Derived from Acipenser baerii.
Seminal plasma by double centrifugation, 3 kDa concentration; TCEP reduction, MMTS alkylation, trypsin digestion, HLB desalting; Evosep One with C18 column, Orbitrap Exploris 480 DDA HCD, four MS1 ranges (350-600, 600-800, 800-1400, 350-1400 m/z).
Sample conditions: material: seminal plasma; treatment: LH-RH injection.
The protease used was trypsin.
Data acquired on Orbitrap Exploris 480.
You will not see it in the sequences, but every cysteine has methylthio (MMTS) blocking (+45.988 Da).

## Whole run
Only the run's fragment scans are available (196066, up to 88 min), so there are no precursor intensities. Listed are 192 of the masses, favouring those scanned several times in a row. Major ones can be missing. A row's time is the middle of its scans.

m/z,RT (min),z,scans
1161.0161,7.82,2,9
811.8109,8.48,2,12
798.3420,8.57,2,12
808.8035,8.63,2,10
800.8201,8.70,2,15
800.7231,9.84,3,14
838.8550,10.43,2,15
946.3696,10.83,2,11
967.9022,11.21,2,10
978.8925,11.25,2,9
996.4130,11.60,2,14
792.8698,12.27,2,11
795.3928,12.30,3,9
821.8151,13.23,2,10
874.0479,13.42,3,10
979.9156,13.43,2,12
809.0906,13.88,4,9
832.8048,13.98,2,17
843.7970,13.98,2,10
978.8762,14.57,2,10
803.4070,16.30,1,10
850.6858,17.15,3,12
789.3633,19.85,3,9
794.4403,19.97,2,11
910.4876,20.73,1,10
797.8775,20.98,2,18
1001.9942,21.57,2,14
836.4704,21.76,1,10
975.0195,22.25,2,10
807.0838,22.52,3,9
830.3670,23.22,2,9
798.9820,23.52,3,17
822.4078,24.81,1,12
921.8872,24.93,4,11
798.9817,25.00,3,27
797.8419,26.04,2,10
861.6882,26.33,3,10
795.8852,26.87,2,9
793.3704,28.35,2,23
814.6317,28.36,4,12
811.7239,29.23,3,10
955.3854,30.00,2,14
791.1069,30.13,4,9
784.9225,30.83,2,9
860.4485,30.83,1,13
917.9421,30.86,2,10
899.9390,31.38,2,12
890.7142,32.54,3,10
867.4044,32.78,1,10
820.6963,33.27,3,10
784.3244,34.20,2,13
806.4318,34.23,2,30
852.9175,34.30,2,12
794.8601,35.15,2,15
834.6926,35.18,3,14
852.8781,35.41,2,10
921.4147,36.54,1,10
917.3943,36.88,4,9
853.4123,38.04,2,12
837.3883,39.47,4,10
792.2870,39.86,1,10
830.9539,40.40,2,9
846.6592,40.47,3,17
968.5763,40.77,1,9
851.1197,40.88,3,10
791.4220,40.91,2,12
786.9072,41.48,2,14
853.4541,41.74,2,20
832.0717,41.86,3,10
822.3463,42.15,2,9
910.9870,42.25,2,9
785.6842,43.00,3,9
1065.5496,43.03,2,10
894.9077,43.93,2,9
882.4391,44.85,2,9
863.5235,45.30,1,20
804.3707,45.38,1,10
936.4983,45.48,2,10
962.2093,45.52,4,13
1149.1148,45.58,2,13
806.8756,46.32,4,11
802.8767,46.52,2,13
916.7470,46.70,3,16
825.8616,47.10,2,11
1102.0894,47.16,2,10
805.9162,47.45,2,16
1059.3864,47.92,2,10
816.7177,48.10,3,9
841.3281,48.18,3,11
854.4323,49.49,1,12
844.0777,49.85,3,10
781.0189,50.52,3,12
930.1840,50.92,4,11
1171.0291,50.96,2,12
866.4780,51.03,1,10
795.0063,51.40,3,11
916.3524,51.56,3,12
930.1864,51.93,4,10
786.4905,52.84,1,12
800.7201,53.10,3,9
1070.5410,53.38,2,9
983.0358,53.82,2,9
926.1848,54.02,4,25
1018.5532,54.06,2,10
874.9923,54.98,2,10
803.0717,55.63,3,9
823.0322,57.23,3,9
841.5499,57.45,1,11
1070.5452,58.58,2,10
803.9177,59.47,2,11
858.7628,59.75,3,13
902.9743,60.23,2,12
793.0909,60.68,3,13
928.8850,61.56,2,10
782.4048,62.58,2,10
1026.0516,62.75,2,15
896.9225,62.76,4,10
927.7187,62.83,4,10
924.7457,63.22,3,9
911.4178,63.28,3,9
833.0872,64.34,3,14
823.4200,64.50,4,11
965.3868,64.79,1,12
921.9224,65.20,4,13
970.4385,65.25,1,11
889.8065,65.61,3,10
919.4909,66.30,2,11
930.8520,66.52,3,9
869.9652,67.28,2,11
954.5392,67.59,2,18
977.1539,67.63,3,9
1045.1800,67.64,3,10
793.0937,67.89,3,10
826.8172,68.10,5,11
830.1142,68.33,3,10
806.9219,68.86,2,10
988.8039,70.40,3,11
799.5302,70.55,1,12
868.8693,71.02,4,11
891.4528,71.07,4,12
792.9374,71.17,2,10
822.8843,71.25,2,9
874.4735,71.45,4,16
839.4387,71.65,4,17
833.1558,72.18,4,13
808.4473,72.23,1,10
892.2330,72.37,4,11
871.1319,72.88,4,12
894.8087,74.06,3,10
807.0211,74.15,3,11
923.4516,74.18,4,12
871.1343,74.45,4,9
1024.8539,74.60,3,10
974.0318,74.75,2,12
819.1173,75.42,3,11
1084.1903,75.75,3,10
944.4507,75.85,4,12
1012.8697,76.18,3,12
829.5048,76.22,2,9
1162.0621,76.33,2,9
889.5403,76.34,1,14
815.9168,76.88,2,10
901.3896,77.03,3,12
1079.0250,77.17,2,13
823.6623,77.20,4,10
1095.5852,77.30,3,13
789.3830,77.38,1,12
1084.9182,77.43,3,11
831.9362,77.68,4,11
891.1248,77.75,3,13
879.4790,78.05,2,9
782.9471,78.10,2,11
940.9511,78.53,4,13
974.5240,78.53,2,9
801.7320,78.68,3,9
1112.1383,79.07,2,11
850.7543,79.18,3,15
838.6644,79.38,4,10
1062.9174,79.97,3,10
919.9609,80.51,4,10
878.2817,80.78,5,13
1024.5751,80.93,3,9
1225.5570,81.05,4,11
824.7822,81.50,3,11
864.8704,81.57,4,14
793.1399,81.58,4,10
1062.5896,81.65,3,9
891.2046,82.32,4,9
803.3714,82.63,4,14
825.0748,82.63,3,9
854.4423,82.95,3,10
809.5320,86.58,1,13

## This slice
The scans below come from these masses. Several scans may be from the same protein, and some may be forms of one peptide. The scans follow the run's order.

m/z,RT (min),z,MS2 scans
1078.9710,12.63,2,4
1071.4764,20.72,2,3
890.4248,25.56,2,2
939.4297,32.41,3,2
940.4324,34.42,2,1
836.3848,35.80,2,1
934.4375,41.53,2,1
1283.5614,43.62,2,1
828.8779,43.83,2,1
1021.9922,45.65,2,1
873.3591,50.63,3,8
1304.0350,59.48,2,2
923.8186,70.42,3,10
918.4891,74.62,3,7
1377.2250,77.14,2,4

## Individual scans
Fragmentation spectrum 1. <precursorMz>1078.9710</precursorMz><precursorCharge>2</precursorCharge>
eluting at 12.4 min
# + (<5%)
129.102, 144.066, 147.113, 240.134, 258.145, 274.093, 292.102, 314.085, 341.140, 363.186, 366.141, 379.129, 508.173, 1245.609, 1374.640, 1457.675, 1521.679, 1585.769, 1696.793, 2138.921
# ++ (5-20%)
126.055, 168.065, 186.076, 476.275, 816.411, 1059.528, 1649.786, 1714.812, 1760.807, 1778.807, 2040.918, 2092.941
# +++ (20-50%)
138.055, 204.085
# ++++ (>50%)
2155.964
Interpreted peaks:
147.113,y1 +K
363.186,y3 +SE
476.275,y4 +L
816.411,y7 +PQD
1059.528,y9 +DK
1245.609,y11 +AD
1374.640,y12 +E
1521.679,y13 +M(ox)
1649.786,y14 +K
1778.807,y15 +E
2040.918,y17 +CI
129.102,y1-H2O
258.145,y2-H2O
1457.675,y13-CH4SO
1585.769,y14-CH4SO
1714.812,y15-CH4SO
1760.807,y15-H2O
Peptide matches: {"GGCIEKM(ox)EADDKPQDLSEK at M+2": 0.99}
Protein: a variant or close relative of Serum albumin 2 (EOD39_11471, A0A662YVA5, Acipenser ruthenus)

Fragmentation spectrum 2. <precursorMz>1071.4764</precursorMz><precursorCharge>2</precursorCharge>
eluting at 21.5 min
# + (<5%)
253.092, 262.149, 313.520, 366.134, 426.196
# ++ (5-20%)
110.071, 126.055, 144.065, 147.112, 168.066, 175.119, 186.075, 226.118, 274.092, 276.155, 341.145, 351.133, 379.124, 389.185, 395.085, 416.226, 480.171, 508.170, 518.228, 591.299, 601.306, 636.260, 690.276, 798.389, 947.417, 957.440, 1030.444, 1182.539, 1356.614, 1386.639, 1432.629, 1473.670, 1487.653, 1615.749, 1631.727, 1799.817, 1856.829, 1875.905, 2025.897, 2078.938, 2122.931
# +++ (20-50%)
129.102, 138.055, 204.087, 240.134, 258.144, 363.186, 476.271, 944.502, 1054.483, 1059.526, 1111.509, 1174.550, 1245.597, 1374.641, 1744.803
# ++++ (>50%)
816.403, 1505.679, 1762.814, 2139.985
Interpreted peaks:
147.112,y1 +K
276.155,y2 +E
363.186,y3 +S
476.271,y4 +L
591.299,y5 +D
816.403,y7 +PQ
944.502,y8 +K
1059.526,y9 +D
1174.550,y10 +D
1245.597,y11 +A
1374.641,y12 +E
1505.679,y13 +M
1762.814,y15 +EK
1875.905,y16 +I
129.102,y1-H2O
258.144,y2-H2O
798.389,y7-H2O
1356.614,y12-H2O
1487.653,y13-H2O
1615.749,y14-H2O
1744.803,y15-H2O
226.118,int(PQ)
341.145,int(PQD)
389.185,int(EKM)
518.228,int(EKME)
Peptide matches: {"GGCIEKMEADDKPQDLSEK at M+3": 0.99}
Protein: a variant or close relative of Serum albumin 2 (EOD39_11471, A0A662YVA5, Acipenser ruthenus)

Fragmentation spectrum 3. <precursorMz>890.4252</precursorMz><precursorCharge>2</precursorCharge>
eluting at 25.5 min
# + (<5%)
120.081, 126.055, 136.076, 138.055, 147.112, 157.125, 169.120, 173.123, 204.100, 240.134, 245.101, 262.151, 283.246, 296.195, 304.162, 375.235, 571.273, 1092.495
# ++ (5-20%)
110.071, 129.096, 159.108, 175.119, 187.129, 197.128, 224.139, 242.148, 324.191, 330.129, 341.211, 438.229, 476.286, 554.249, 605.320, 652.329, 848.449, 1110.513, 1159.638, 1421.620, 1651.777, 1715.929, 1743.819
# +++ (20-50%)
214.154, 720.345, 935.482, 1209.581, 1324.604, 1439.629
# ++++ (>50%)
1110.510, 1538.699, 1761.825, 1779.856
Interpreted peaks:
175.119,y1 +R
262.151,y2 +S
375.235,y3 +L
1110.513,y9
1209.581,y10 +V
1324.604,y11 +D
1439.629,y12 +D
1538.699,y13 +V
1651.777,y14 +L
242.148,b2 +QL
341.211,b3 +V
571.273,b5 +DD
1092.495,y9-H2O
1421.620,y12-H2O
224.139,b2-H2O
324.191,b3-NH3
438.229,b4-H2O
652.329,b6-H2O
214.154,a2
Peptide matches: {"QLVDDVCSKD(me)ELLSR": 0.50, "QLVDDVCSKDE(me)LLSR": 0.25, "QLVDDVCSK(me)DELLSR": 0.15}
The site of the modification is ambiguous.
Protein: a variant or close relative of Serum albumin 2 (EOD39_11471, A0A662YVA5, Acipenser ruthenus)

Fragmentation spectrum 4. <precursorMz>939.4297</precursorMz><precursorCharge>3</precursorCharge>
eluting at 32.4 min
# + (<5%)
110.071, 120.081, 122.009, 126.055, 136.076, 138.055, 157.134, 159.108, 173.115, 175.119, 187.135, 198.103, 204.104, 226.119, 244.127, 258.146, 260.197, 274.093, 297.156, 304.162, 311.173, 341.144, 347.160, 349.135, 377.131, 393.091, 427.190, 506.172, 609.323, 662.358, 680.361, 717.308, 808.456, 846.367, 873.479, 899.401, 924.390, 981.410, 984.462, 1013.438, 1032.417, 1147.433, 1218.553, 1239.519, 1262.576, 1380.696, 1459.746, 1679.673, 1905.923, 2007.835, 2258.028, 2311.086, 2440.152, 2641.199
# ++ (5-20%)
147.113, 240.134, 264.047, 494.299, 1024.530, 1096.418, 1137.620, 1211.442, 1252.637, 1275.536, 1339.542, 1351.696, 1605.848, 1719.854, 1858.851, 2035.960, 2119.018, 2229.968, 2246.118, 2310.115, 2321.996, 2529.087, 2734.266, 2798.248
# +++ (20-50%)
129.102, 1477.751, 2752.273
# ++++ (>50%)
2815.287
Interpreted peaks:
147.113,y1 +K
260.197,y2 +I
494.299,y4 +SF
609.323,y5 +D
680.361,y6 +A
808.456,y7 +K
1024.530,y9 +SE
1137.620,y10 +L
1252.637,y11 +D
1380.696,y12 +Q
1477.751,y13 +P
1605.848,y14 +K
2035.960,y18
2311.086,y20 +KM(ox)
2440.152,y21 +E
264.047,b3 +GGC
377.131,b4 +I
506.172,b5 +E
1096.418,b10
1211.442,b11 +D
1339.542,b12 +K
1679.673,b15 +PQD
129.102,y1-H2O
662.358,y6-H2O
1459.746,y13-H2O
2119.018,y19-CH4SO
717.308,b7-CH4SO
1032.417,b10-CH4SO
1147.433,b11-CH4SO
1275.536,b12-CH4SO
349.135,a4
341.144,int(PQD)
120.081,imm(F)
Peptide matches: {"GGCIEKM(ox)EADDKPQDLSEKADSFIK": 0.99}
Protein: a variant or close relative of Serum albumin 2 (EOD39_11471, A0A662YVA5, Acipenser ruthenus)

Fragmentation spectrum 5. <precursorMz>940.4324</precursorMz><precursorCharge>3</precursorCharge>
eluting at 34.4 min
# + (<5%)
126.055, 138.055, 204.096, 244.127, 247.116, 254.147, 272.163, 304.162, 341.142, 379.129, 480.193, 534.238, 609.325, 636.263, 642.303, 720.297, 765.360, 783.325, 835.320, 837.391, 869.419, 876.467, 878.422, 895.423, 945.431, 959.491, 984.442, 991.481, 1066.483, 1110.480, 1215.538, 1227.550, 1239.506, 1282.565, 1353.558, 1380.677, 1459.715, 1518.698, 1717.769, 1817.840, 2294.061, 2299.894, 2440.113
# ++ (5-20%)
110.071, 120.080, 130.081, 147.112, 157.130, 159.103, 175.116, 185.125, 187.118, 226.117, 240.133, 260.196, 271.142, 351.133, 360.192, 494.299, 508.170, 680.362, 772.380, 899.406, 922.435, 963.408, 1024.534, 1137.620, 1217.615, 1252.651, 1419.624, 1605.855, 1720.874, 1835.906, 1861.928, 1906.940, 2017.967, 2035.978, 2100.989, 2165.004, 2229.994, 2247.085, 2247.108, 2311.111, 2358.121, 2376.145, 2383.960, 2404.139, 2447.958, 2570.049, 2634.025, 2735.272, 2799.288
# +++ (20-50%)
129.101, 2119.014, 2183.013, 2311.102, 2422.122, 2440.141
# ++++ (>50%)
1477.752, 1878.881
Interpreted peaks:
147.112,y1 +K
260.196,y2 +I
494.299,y4 +SF
609.325,y5 +D
680.362,y6 +A
1024.534,y9 +SEK
1137.620,y10 +L
1252.651,y11 +D
1477.752,y13 +PQ
1605.855,y14 +K
1720.874,y15 +D
1835.906,y16 +D
1906.940,y17 +A
2035.978,y18 +E
2183.013,y19 +M(ox)
2311.111,y20 +K
2440.141,y21 +E
129.101,y1-H2O
2017.967,y18-H2O
2119.014,y19-CH4SO
2165.004,y19-H2O
2247.108,y20-CH4SO
2294.061,y20-NH3
2376.145,y21-CH4SO
2422.122,y21-H2O
120.080,imm(F)
Peptide matches: {"GGCIEKM(ox)EADDKPQDLSEKADSFIK at M+3": 0.99}
Protein: a variant or close relative of Serum albumin 2 (EOD39_11471, A0A662YVA5, Acipenser ruthenus)

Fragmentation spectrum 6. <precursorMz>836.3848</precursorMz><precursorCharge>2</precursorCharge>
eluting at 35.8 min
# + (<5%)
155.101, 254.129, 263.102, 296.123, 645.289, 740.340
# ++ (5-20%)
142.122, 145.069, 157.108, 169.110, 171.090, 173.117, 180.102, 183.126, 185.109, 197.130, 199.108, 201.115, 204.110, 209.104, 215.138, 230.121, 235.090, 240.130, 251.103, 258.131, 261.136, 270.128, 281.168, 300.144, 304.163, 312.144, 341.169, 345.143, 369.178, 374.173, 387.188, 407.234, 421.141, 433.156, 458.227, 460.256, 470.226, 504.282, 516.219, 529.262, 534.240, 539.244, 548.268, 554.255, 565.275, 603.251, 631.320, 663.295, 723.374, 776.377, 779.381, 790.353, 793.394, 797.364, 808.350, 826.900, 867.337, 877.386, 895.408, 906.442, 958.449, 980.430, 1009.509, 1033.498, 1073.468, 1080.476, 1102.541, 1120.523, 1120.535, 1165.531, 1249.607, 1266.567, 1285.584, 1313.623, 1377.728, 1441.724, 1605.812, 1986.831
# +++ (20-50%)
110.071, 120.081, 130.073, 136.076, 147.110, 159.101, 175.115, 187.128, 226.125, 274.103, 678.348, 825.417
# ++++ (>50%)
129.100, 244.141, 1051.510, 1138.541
Interpreted peaks:
407.234,y3 +YPK
678.348,y6 +PSS
825.417,y7 +F
1051.510,y9 +PE
1138.541,y10 +S
1285.584,y11 +M(ox)
274.103,b3 +SGE
387.188,b4 +L
1033.498,y9-H2O
1120.535,y10-H2O
369.178,b4-H2O
470.226,b5-CH4SO
516.219,b5-H2O
603.251,b6-H2O
1073.468,b10-H2O
374.173,int(PEF)
645.289,int(PEFPSS)
120.081,imm(F)
136.076,imm(Y)
Peptide matches: {"SGELM(ox)SPEFPSSYPK": 0.99}
Protein: Mannan-binding lectin serine protease 2-like (MASP2, A0AAD8D1V6, Acipenser oxyrinchus)
Probably co-isolated: IDKFM(ox)LELDGTENK (2+, m/z 834.91): b4 504.282, y5 548.268, y6 663.295, y7 776.377

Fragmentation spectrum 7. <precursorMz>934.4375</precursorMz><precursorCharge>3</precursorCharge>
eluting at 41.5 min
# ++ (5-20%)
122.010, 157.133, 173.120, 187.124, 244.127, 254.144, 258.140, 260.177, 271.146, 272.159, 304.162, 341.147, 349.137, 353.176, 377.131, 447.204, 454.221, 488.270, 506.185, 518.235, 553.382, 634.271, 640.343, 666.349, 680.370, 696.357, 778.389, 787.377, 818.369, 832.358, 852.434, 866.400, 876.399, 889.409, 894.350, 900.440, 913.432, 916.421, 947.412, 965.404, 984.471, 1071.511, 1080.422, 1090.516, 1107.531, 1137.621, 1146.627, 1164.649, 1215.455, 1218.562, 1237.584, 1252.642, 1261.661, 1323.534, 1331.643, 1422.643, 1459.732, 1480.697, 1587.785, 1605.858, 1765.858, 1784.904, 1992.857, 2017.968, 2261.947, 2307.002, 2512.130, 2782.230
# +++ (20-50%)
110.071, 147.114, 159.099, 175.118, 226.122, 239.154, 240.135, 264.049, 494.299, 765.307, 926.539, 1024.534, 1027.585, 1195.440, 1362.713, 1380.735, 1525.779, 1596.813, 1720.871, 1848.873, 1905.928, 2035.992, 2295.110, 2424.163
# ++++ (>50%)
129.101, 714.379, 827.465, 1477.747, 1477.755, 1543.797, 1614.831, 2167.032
Interpreted peaks:
147.114,y1 +K
494.299,y4 +SFI
680.370,y6 +AD
1024.534,y9 +SEK
1137.621,y10 +L
1252.642,y11 +D
1477.755,y13 +PQ
1605.858,y14 +K
1720.871,y15 +D
2035.992,y18 +EAD
2167.032,y19 +M
2295.110,y20 +K
2424.163,y21 +E
264.049,b3 +GGC
377.131,b4 +I
634.271,b6 +EK
765.307,b7 +M
894.350,b8 +E
965.404,b9 +A
1080.422,b10 +D
1195.440,b11 +D
1323.534,b12 +K
832.358,b15²⁺ +PQD
1992.857,b18 +LSE
2307.002,b21 +KAD
129.101,y1-H2O
1362.713,y12-H2O
1459.732,y13-H2O
852.434,y15-NH3²⁺
2017.968,y18-H2O
349.137,a4
341.147,int(PQD)
Peptide matches: {"GGCIEKMEADDKPQDLSEKADSFIK at M+1": 0.99}
Protein: a variant or close relative of Serum albumin 2 (EOD39_11471, A0A662YVA5, Acipenser ruthenus)

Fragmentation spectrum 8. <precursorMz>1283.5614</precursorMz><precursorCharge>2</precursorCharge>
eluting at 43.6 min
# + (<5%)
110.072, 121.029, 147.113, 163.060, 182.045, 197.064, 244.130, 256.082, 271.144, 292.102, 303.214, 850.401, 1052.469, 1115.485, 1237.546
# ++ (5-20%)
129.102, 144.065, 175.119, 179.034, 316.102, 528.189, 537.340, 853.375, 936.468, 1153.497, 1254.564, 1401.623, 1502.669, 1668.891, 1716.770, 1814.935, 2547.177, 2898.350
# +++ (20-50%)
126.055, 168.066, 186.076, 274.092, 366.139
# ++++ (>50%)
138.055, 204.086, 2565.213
Interpreted peaks:
147.113,y1 +K
850.401,y8
1052.469,y10 +DS
1153.497,y11 +T
1254.564,y12 +T
1401.623,y13 +F
1502.669,y14 +T
1716.770,y16 +DV
129.102,y1-H2O
1237.546,y12-NH3
Peptide matches: {"METGSNEVDVTFTTDSSGTNTGWK at M+2": 0.85, "METGSN(deam)EVDVTFTTDSSGTNTGWK at M+1": 0.05}
The 1 Da shift has two readings: isotope or deamidation.
Protein: Mannan-binding lectin serine protease 2-like (MASP2, A0AAD8D1V6, Acipenser oxyrinchus)

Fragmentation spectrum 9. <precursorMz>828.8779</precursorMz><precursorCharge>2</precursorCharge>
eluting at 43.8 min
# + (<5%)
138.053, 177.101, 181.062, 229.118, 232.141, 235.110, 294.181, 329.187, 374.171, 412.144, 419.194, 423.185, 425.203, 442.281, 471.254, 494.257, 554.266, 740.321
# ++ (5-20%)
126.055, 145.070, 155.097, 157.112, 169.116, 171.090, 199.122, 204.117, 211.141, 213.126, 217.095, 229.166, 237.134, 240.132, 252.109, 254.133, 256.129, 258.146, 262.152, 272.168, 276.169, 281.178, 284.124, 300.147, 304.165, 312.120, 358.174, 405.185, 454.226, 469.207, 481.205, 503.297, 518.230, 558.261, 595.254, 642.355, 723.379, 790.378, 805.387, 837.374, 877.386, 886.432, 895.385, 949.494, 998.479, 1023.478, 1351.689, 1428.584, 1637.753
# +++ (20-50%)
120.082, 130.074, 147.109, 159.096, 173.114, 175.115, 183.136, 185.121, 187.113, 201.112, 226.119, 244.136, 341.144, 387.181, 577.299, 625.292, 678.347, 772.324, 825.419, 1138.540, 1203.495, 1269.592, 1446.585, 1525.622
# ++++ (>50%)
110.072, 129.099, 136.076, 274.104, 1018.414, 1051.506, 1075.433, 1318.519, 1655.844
Interpreted peaks:
494.257,y4
678.347,y6 +PS
825.419,y7 +F
1051.506,y9 +PE
1138.540,y10 +S
1269.592,y11 +M
274.104,b3 +SGE
387.181,b4 +L
518.230,b5 +M
374.171,int(PEF)
419.194,int(FPSS)
558.261,int(PEFPS)
120.082,imm(F)
136.076,imm(Y)
Peptide matches: {"SGELMSPEFPSSYPK at M+1": 0.99}
Protein: Mannan-binding lectin serine protease 2-like (MASP2, A0AAD8D1V6, Acipenser oxyrinchus)

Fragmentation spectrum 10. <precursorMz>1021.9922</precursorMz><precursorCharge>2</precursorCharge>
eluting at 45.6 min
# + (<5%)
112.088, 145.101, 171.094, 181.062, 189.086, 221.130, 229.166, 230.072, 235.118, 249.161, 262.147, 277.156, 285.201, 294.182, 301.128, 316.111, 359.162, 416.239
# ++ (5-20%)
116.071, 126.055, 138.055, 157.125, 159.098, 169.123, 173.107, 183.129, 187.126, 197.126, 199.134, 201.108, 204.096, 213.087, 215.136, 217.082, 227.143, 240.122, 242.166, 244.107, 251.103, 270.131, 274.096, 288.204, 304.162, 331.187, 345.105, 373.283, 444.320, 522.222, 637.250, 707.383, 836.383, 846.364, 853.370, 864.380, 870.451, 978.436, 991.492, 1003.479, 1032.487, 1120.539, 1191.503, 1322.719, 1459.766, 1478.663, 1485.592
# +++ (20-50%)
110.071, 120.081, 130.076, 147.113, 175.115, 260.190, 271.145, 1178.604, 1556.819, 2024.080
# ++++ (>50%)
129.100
Interpreted peaks:
147.113,y1 +K
373.283,y3 +LI
444.320,y4 +A
1178.604,y10
522.222,b4
637.250,b5 +D
864.380,b7 +NI
1485.592,b12
846.364,b7-H2O
251.103,a2
836.383,a7
Peptide matches: {"DYKDDNINYDNDIALIK at M+1": 0.90}
Protein: Mannan-binding lectin serine protease 2-like (MASP2, A0AAD8D1V6, Acipenser oxyrinchus)

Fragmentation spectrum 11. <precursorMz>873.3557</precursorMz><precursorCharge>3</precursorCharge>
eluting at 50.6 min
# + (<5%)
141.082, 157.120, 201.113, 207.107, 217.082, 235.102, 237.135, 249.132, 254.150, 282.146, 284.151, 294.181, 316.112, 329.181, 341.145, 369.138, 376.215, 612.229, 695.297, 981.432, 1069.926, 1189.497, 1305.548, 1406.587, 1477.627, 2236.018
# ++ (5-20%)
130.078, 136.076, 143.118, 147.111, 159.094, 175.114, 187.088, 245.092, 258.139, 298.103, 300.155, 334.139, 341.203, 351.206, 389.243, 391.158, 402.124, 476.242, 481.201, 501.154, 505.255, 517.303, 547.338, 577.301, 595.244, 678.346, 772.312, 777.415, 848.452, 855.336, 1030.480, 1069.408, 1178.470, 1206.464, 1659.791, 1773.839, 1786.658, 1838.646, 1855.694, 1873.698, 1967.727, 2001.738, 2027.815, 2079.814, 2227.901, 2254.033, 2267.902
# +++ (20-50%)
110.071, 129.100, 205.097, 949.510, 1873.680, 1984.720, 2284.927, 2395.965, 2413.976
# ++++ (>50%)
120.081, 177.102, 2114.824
Interpreted peaks: no ion series assigned
Peptide matches: unidentified

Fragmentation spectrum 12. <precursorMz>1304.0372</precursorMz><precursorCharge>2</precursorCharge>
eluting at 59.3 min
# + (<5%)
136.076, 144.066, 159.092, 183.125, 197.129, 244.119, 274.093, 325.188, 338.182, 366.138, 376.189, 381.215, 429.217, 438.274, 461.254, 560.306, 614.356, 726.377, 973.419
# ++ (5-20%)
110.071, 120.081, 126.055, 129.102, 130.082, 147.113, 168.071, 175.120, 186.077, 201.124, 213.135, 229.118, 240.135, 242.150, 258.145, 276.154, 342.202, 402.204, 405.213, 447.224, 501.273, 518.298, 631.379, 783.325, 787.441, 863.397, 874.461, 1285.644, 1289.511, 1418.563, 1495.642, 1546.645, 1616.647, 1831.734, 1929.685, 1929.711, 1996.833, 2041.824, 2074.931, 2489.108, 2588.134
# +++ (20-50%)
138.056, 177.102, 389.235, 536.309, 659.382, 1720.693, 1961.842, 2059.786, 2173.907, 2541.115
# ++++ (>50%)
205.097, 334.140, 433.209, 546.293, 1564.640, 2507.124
Interpreted peaks: no ion series assigned
Peptide matches: no peptide assigned

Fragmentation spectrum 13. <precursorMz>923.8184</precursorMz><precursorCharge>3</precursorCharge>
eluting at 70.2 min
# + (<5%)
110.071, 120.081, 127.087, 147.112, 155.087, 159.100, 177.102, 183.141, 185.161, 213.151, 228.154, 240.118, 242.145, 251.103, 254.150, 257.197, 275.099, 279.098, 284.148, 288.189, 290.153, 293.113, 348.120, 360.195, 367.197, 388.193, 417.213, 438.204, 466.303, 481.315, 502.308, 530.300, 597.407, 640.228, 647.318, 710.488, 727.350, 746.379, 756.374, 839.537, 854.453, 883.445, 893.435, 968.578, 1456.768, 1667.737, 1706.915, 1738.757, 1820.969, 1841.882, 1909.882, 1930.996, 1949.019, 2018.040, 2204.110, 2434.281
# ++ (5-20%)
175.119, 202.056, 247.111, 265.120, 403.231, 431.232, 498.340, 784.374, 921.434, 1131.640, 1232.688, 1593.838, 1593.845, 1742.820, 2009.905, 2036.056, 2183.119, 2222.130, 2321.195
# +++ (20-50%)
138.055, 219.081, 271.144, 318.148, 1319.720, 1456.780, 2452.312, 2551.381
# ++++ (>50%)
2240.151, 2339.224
Interpreted peaks:
175.119,y1 +R
498.340,y4 +PLI
597.407,y5 +V
710.488,y6 +L
839.537,y7 +E
968.578,y8 +E
1131.640,y9 +Y
1232.688,y10 +T
1319.720,y11 +S
1456.780,y12 +H
1593.838,y13 +H
1706.915,y14 +L
1820.969,y15 +N
1949.019,y16 +Q
2036.056,y17 +S
2183.119,y18 +F
2240.151,y19 +G
2339.224,y20 +V
2452.312,y21 +L
2551.381,y22 +V
219.081,b2 +AM(ox)
318.148,b3 +V
431.232,b4 +L
530.300,b5 +V
481.315,y4-NH3
1930.996,y16-H2O
2018.040,y17-H2O
2222.130,y19-H2O
2321.195,y20-H2O
2434.281,y21-H2O
254.150,b3-CH4SO
466.303,b5-CH4SO
290.153,a3
502.308,a5
247.111,int(M(ox)V)
265.120,int(TY)
293.113,int(YE)
360.195,int(M(ox)VL)
110.071,imm(H)
120.081,imm(F)
Peptide matches: {"AM(ox)VLVGFSQNLHHSTYEELVPLIR": 0.99}
Protein: a variant or close relative of Serum albumin 2 (EOD39_11471, A0A662YVA5, Acipenser ruthenus)

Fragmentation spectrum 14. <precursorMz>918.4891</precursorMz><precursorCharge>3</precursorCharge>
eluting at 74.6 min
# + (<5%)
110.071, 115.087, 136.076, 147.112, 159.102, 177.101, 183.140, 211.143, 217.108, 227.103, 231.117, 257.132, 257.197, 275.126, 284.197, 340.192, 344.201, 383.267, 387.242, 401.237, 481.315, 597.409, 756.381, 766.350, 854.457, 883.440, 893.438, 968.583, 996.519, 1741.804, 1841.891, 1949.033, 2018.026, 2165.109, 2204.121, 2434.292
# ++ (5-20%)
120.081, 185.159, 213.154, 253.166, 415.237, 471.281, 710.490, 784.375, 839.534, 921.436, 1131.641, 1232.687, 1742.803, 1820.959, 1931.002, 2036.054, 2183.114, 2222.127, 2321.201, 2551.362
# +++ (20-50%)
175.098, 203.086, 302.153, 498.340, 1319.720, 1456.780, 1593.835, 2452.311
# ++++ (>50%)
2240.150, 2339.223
Compared with scan 13, this peptide measures about 15.99 Da lighter. The peaks in common include that scan's y15, y16, y17, y18, y19, y20, y21 and y22. Moved by the same mass: that scan's b3 to 302.153, b4 to 415.237.
Interpreted peaks:
498.340,y4
597.409,y5 +V
710.490,y6 +L
839.534,y7 +E
968.583,y8 +E
1131.641,y9 +Y
1232.687,y10 +T
1319.720,y11 +S
1456.780,y12 +H
1593.835,y13 +H
1820.959,y15 +NL
1949.033,y16 +Q
2036.054,y17 +S
2183.114,y18 +F
2240.150,y19 +G
2339.223,y20 +V
2452.311,y21 +L
2551.362,y22 +V
203.086,b2 +AM
302.153,b3 +V
415.237,b4 +L
893.438,b16²⁺
481.315,y4-NH3
1931.002,y16-H2O
2018.026,y17-H2O
2165.109,y18-H2O
2222.127,y19-H2O
2321.201,y20-H2O
2434.292,y21-H2O
387.242,a4
211.143,int(PL)
231.117,int(MV)
275.126,int(HH)
344.201,int(MVL)
110.071,imm(H)
120.081,imm(F)
136.076,imm(Y)
Peptide matches: {"AMVLVGFSQNLHHSTYEELVPLIR": 0.99}
Protein: a variant or close relative of Serum albumin 2 (EOD39_11471, A0A662YVA5, Acipenser ruthenus)

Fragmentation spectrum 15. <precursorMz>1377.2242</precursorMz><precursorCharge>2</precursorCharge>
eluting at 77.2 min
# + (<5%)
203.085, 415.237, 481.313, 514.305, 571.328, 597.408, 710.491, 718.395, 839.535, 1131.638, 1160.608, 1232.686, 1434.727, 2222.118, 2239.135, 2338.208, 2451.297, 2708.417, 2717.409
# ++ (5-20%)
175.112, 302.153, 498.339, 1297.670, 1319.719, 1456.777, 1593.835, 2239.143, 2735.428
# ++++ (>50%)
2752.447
The same neutral mass as scan 14, at another charge, but 3 min later. Recurring here: scan 14's y5, y6, y7, y9, y10, y11, y12 and y13.
Interpreted peaks:
498.339,y4
597.408,y5 +V
710.491,y6 +L
839.535,y7 +E
1131.638,y9 +YE
1232.686,y10 +T
1319.719,y11 +S
1456.777,y12 +H
1593.835,y13 +H
203.085,b2 +AM
302.153,b3 +V
415.237,b4 +L
514.305,b5 +V
571.328,b6 +G
718.395,b7 +F
1160.608,b11
1297.670,b12 +H
1434.727,b13 +H
481.313,y4-NH3
2222.118,y19-H2O
Peptide matches: {"AMVLVGFSQNLHHSTYEELVPLIR": 0.99}
Protein: a variant or close relative of Serum albumin 2 (EOD39_11471, A0A662YVA5, Acipenser ruthenus)

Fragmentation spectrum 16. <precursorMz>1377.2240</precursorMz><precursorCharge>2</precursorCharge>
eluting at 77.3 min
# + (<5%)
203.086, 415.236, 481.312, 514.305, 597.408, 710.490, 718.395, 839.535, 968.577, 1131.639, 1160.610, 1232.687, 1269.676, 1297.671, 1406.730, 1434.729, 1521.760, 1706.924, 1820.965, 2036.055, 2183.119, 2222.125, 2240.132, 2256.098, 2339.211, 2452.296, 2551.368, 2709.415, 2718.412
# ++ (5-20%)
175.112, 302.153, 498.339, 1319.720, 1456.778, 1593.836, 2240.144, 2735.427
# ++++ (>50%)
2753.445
Same precursor as scan 15 and at about the same time. Shared peaks include that scan's y5, y6, y7, y9, y10, y11, y12 and y13.
Interpreted peaks:
498.339,y4
597.408,y5 +V
710.490,y6 +L
839.535,y7 +E
968.577,y8 +E
1131.639,y9 +Y
1232.687,y10 +T
1319.720,y11 +S
1456.778,y12 +H
1593.836,y13 +H
1706.924,y14 +L
1820.965,y15 +N
2036.055,y17 +SQ
2183.119,y18 +F
2240.144,y19 +G
2339.211,y20 +V
2452.296,y21 +L
2551.368,y22 +V
203.086,b2 +AM
302.153,b3 +V
415.236,b4 +L
514.305,b5 +V
718.395,b7 +GF
1160.610,b11
1297.671,b12 +H
1434.729,b13 +H
1521.760,b14 +S
2256.098,b20
481.312,y4-NH3
2222.125,y19-H2O
1269.676,a12
1406.730,a13
2753.445,parent
Peptide matches: {"AMVLVGFSQNLHHSTYEELVPLIR": 0.99}
Protein: a variant or close relative of Serum albumin 2 (EOD39_11471, A0A662YVA5, Acipenser ruthenus)

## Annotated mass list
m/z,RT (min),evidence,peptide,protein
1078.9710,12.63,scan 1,GGCIEKM(ox)EADDKPQDLSEK at M+2,a variant or close relative of Serum albumin 2 (A0A662YVA5)
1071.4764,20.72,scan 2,GGCIEKMEADDKPQDLSEK at M+3,a variant or close relative of Serum albumin 2 (A0A662YVA5)
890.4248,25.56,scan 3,QLVDDVCSKD(me)ELLSR (site uncertain),a variant or close relative of Serum albumin 2 (A0A662YVA5)
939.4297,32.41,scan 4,GGCIEKM(ox)EADDKPQDLSEKADSFIK,a variant or close relative of Serum albumin 2 (A0A662YVA5)
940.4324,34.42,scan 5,GGCIEKM(ox)EADDKPQDLSEKADSFIK at M+3,a variant or close relative of Serum albumin 2 (A0A662YVA5)
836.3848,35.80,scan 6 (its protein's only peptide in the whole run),SGELM(ox)SPEFPSSYPK,MASP2 (rests on one peptide)
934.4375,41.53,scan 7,GGCIEKMEADDKPQDLSEKADSFIK at M+1,a variant or close relative of Serum albumin 2 (A0A662YVA5)
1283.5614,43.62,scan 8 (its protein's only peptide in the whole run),METGSNEVDVTFTTDSSGTNTGWK at M+2,MASP2 (rests on one peptide)
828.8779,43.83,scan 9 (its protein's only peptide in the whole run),SGELMSPEFPSSYPK at M+1,MASP2 (rests on one peptide)
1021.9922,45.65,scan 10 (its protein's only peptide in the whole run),DYKDDNINYDNDIALIK at M+1,MASP2 (rests on one peptide)
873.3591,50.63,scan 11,unknown,-
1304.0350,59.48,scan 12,unknown,-
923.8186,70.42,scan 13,AM(ox)VLVGFSQNLHHSTYEELVPLIR,a variant or close relative of Serum albumin 2 (A0A662YVA5)
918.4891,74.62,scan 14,AMVLVGFSQNLHHSTYEELVPLIR,a variant or close relative of Serum albumin 2 (A0A662YVA5)
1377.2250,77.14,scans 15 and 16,AMVLVGFSQNLHHSTYEELVPLIR,a variant or close relative of Serum albumin 2 (A0A662YVA5)

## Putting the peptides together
- Scans 1, 2, 3, 4, 5, 7, 13, 14, 15 and 16: 4 peptides of Serum albumin 2 (EOD39_11471, A0A662YVA5, Acipenser ruthenus) or of its close relatives.
- Scans 6, 8, 9 and 10: 3 peptides of Mannan-binding lectin serine protease 2-like (MASP2, A0AAD8D1V6, Acipenser oxyrinchus). These scans cover residues 206-220, 280-303 and 533-549 of its 704 residues.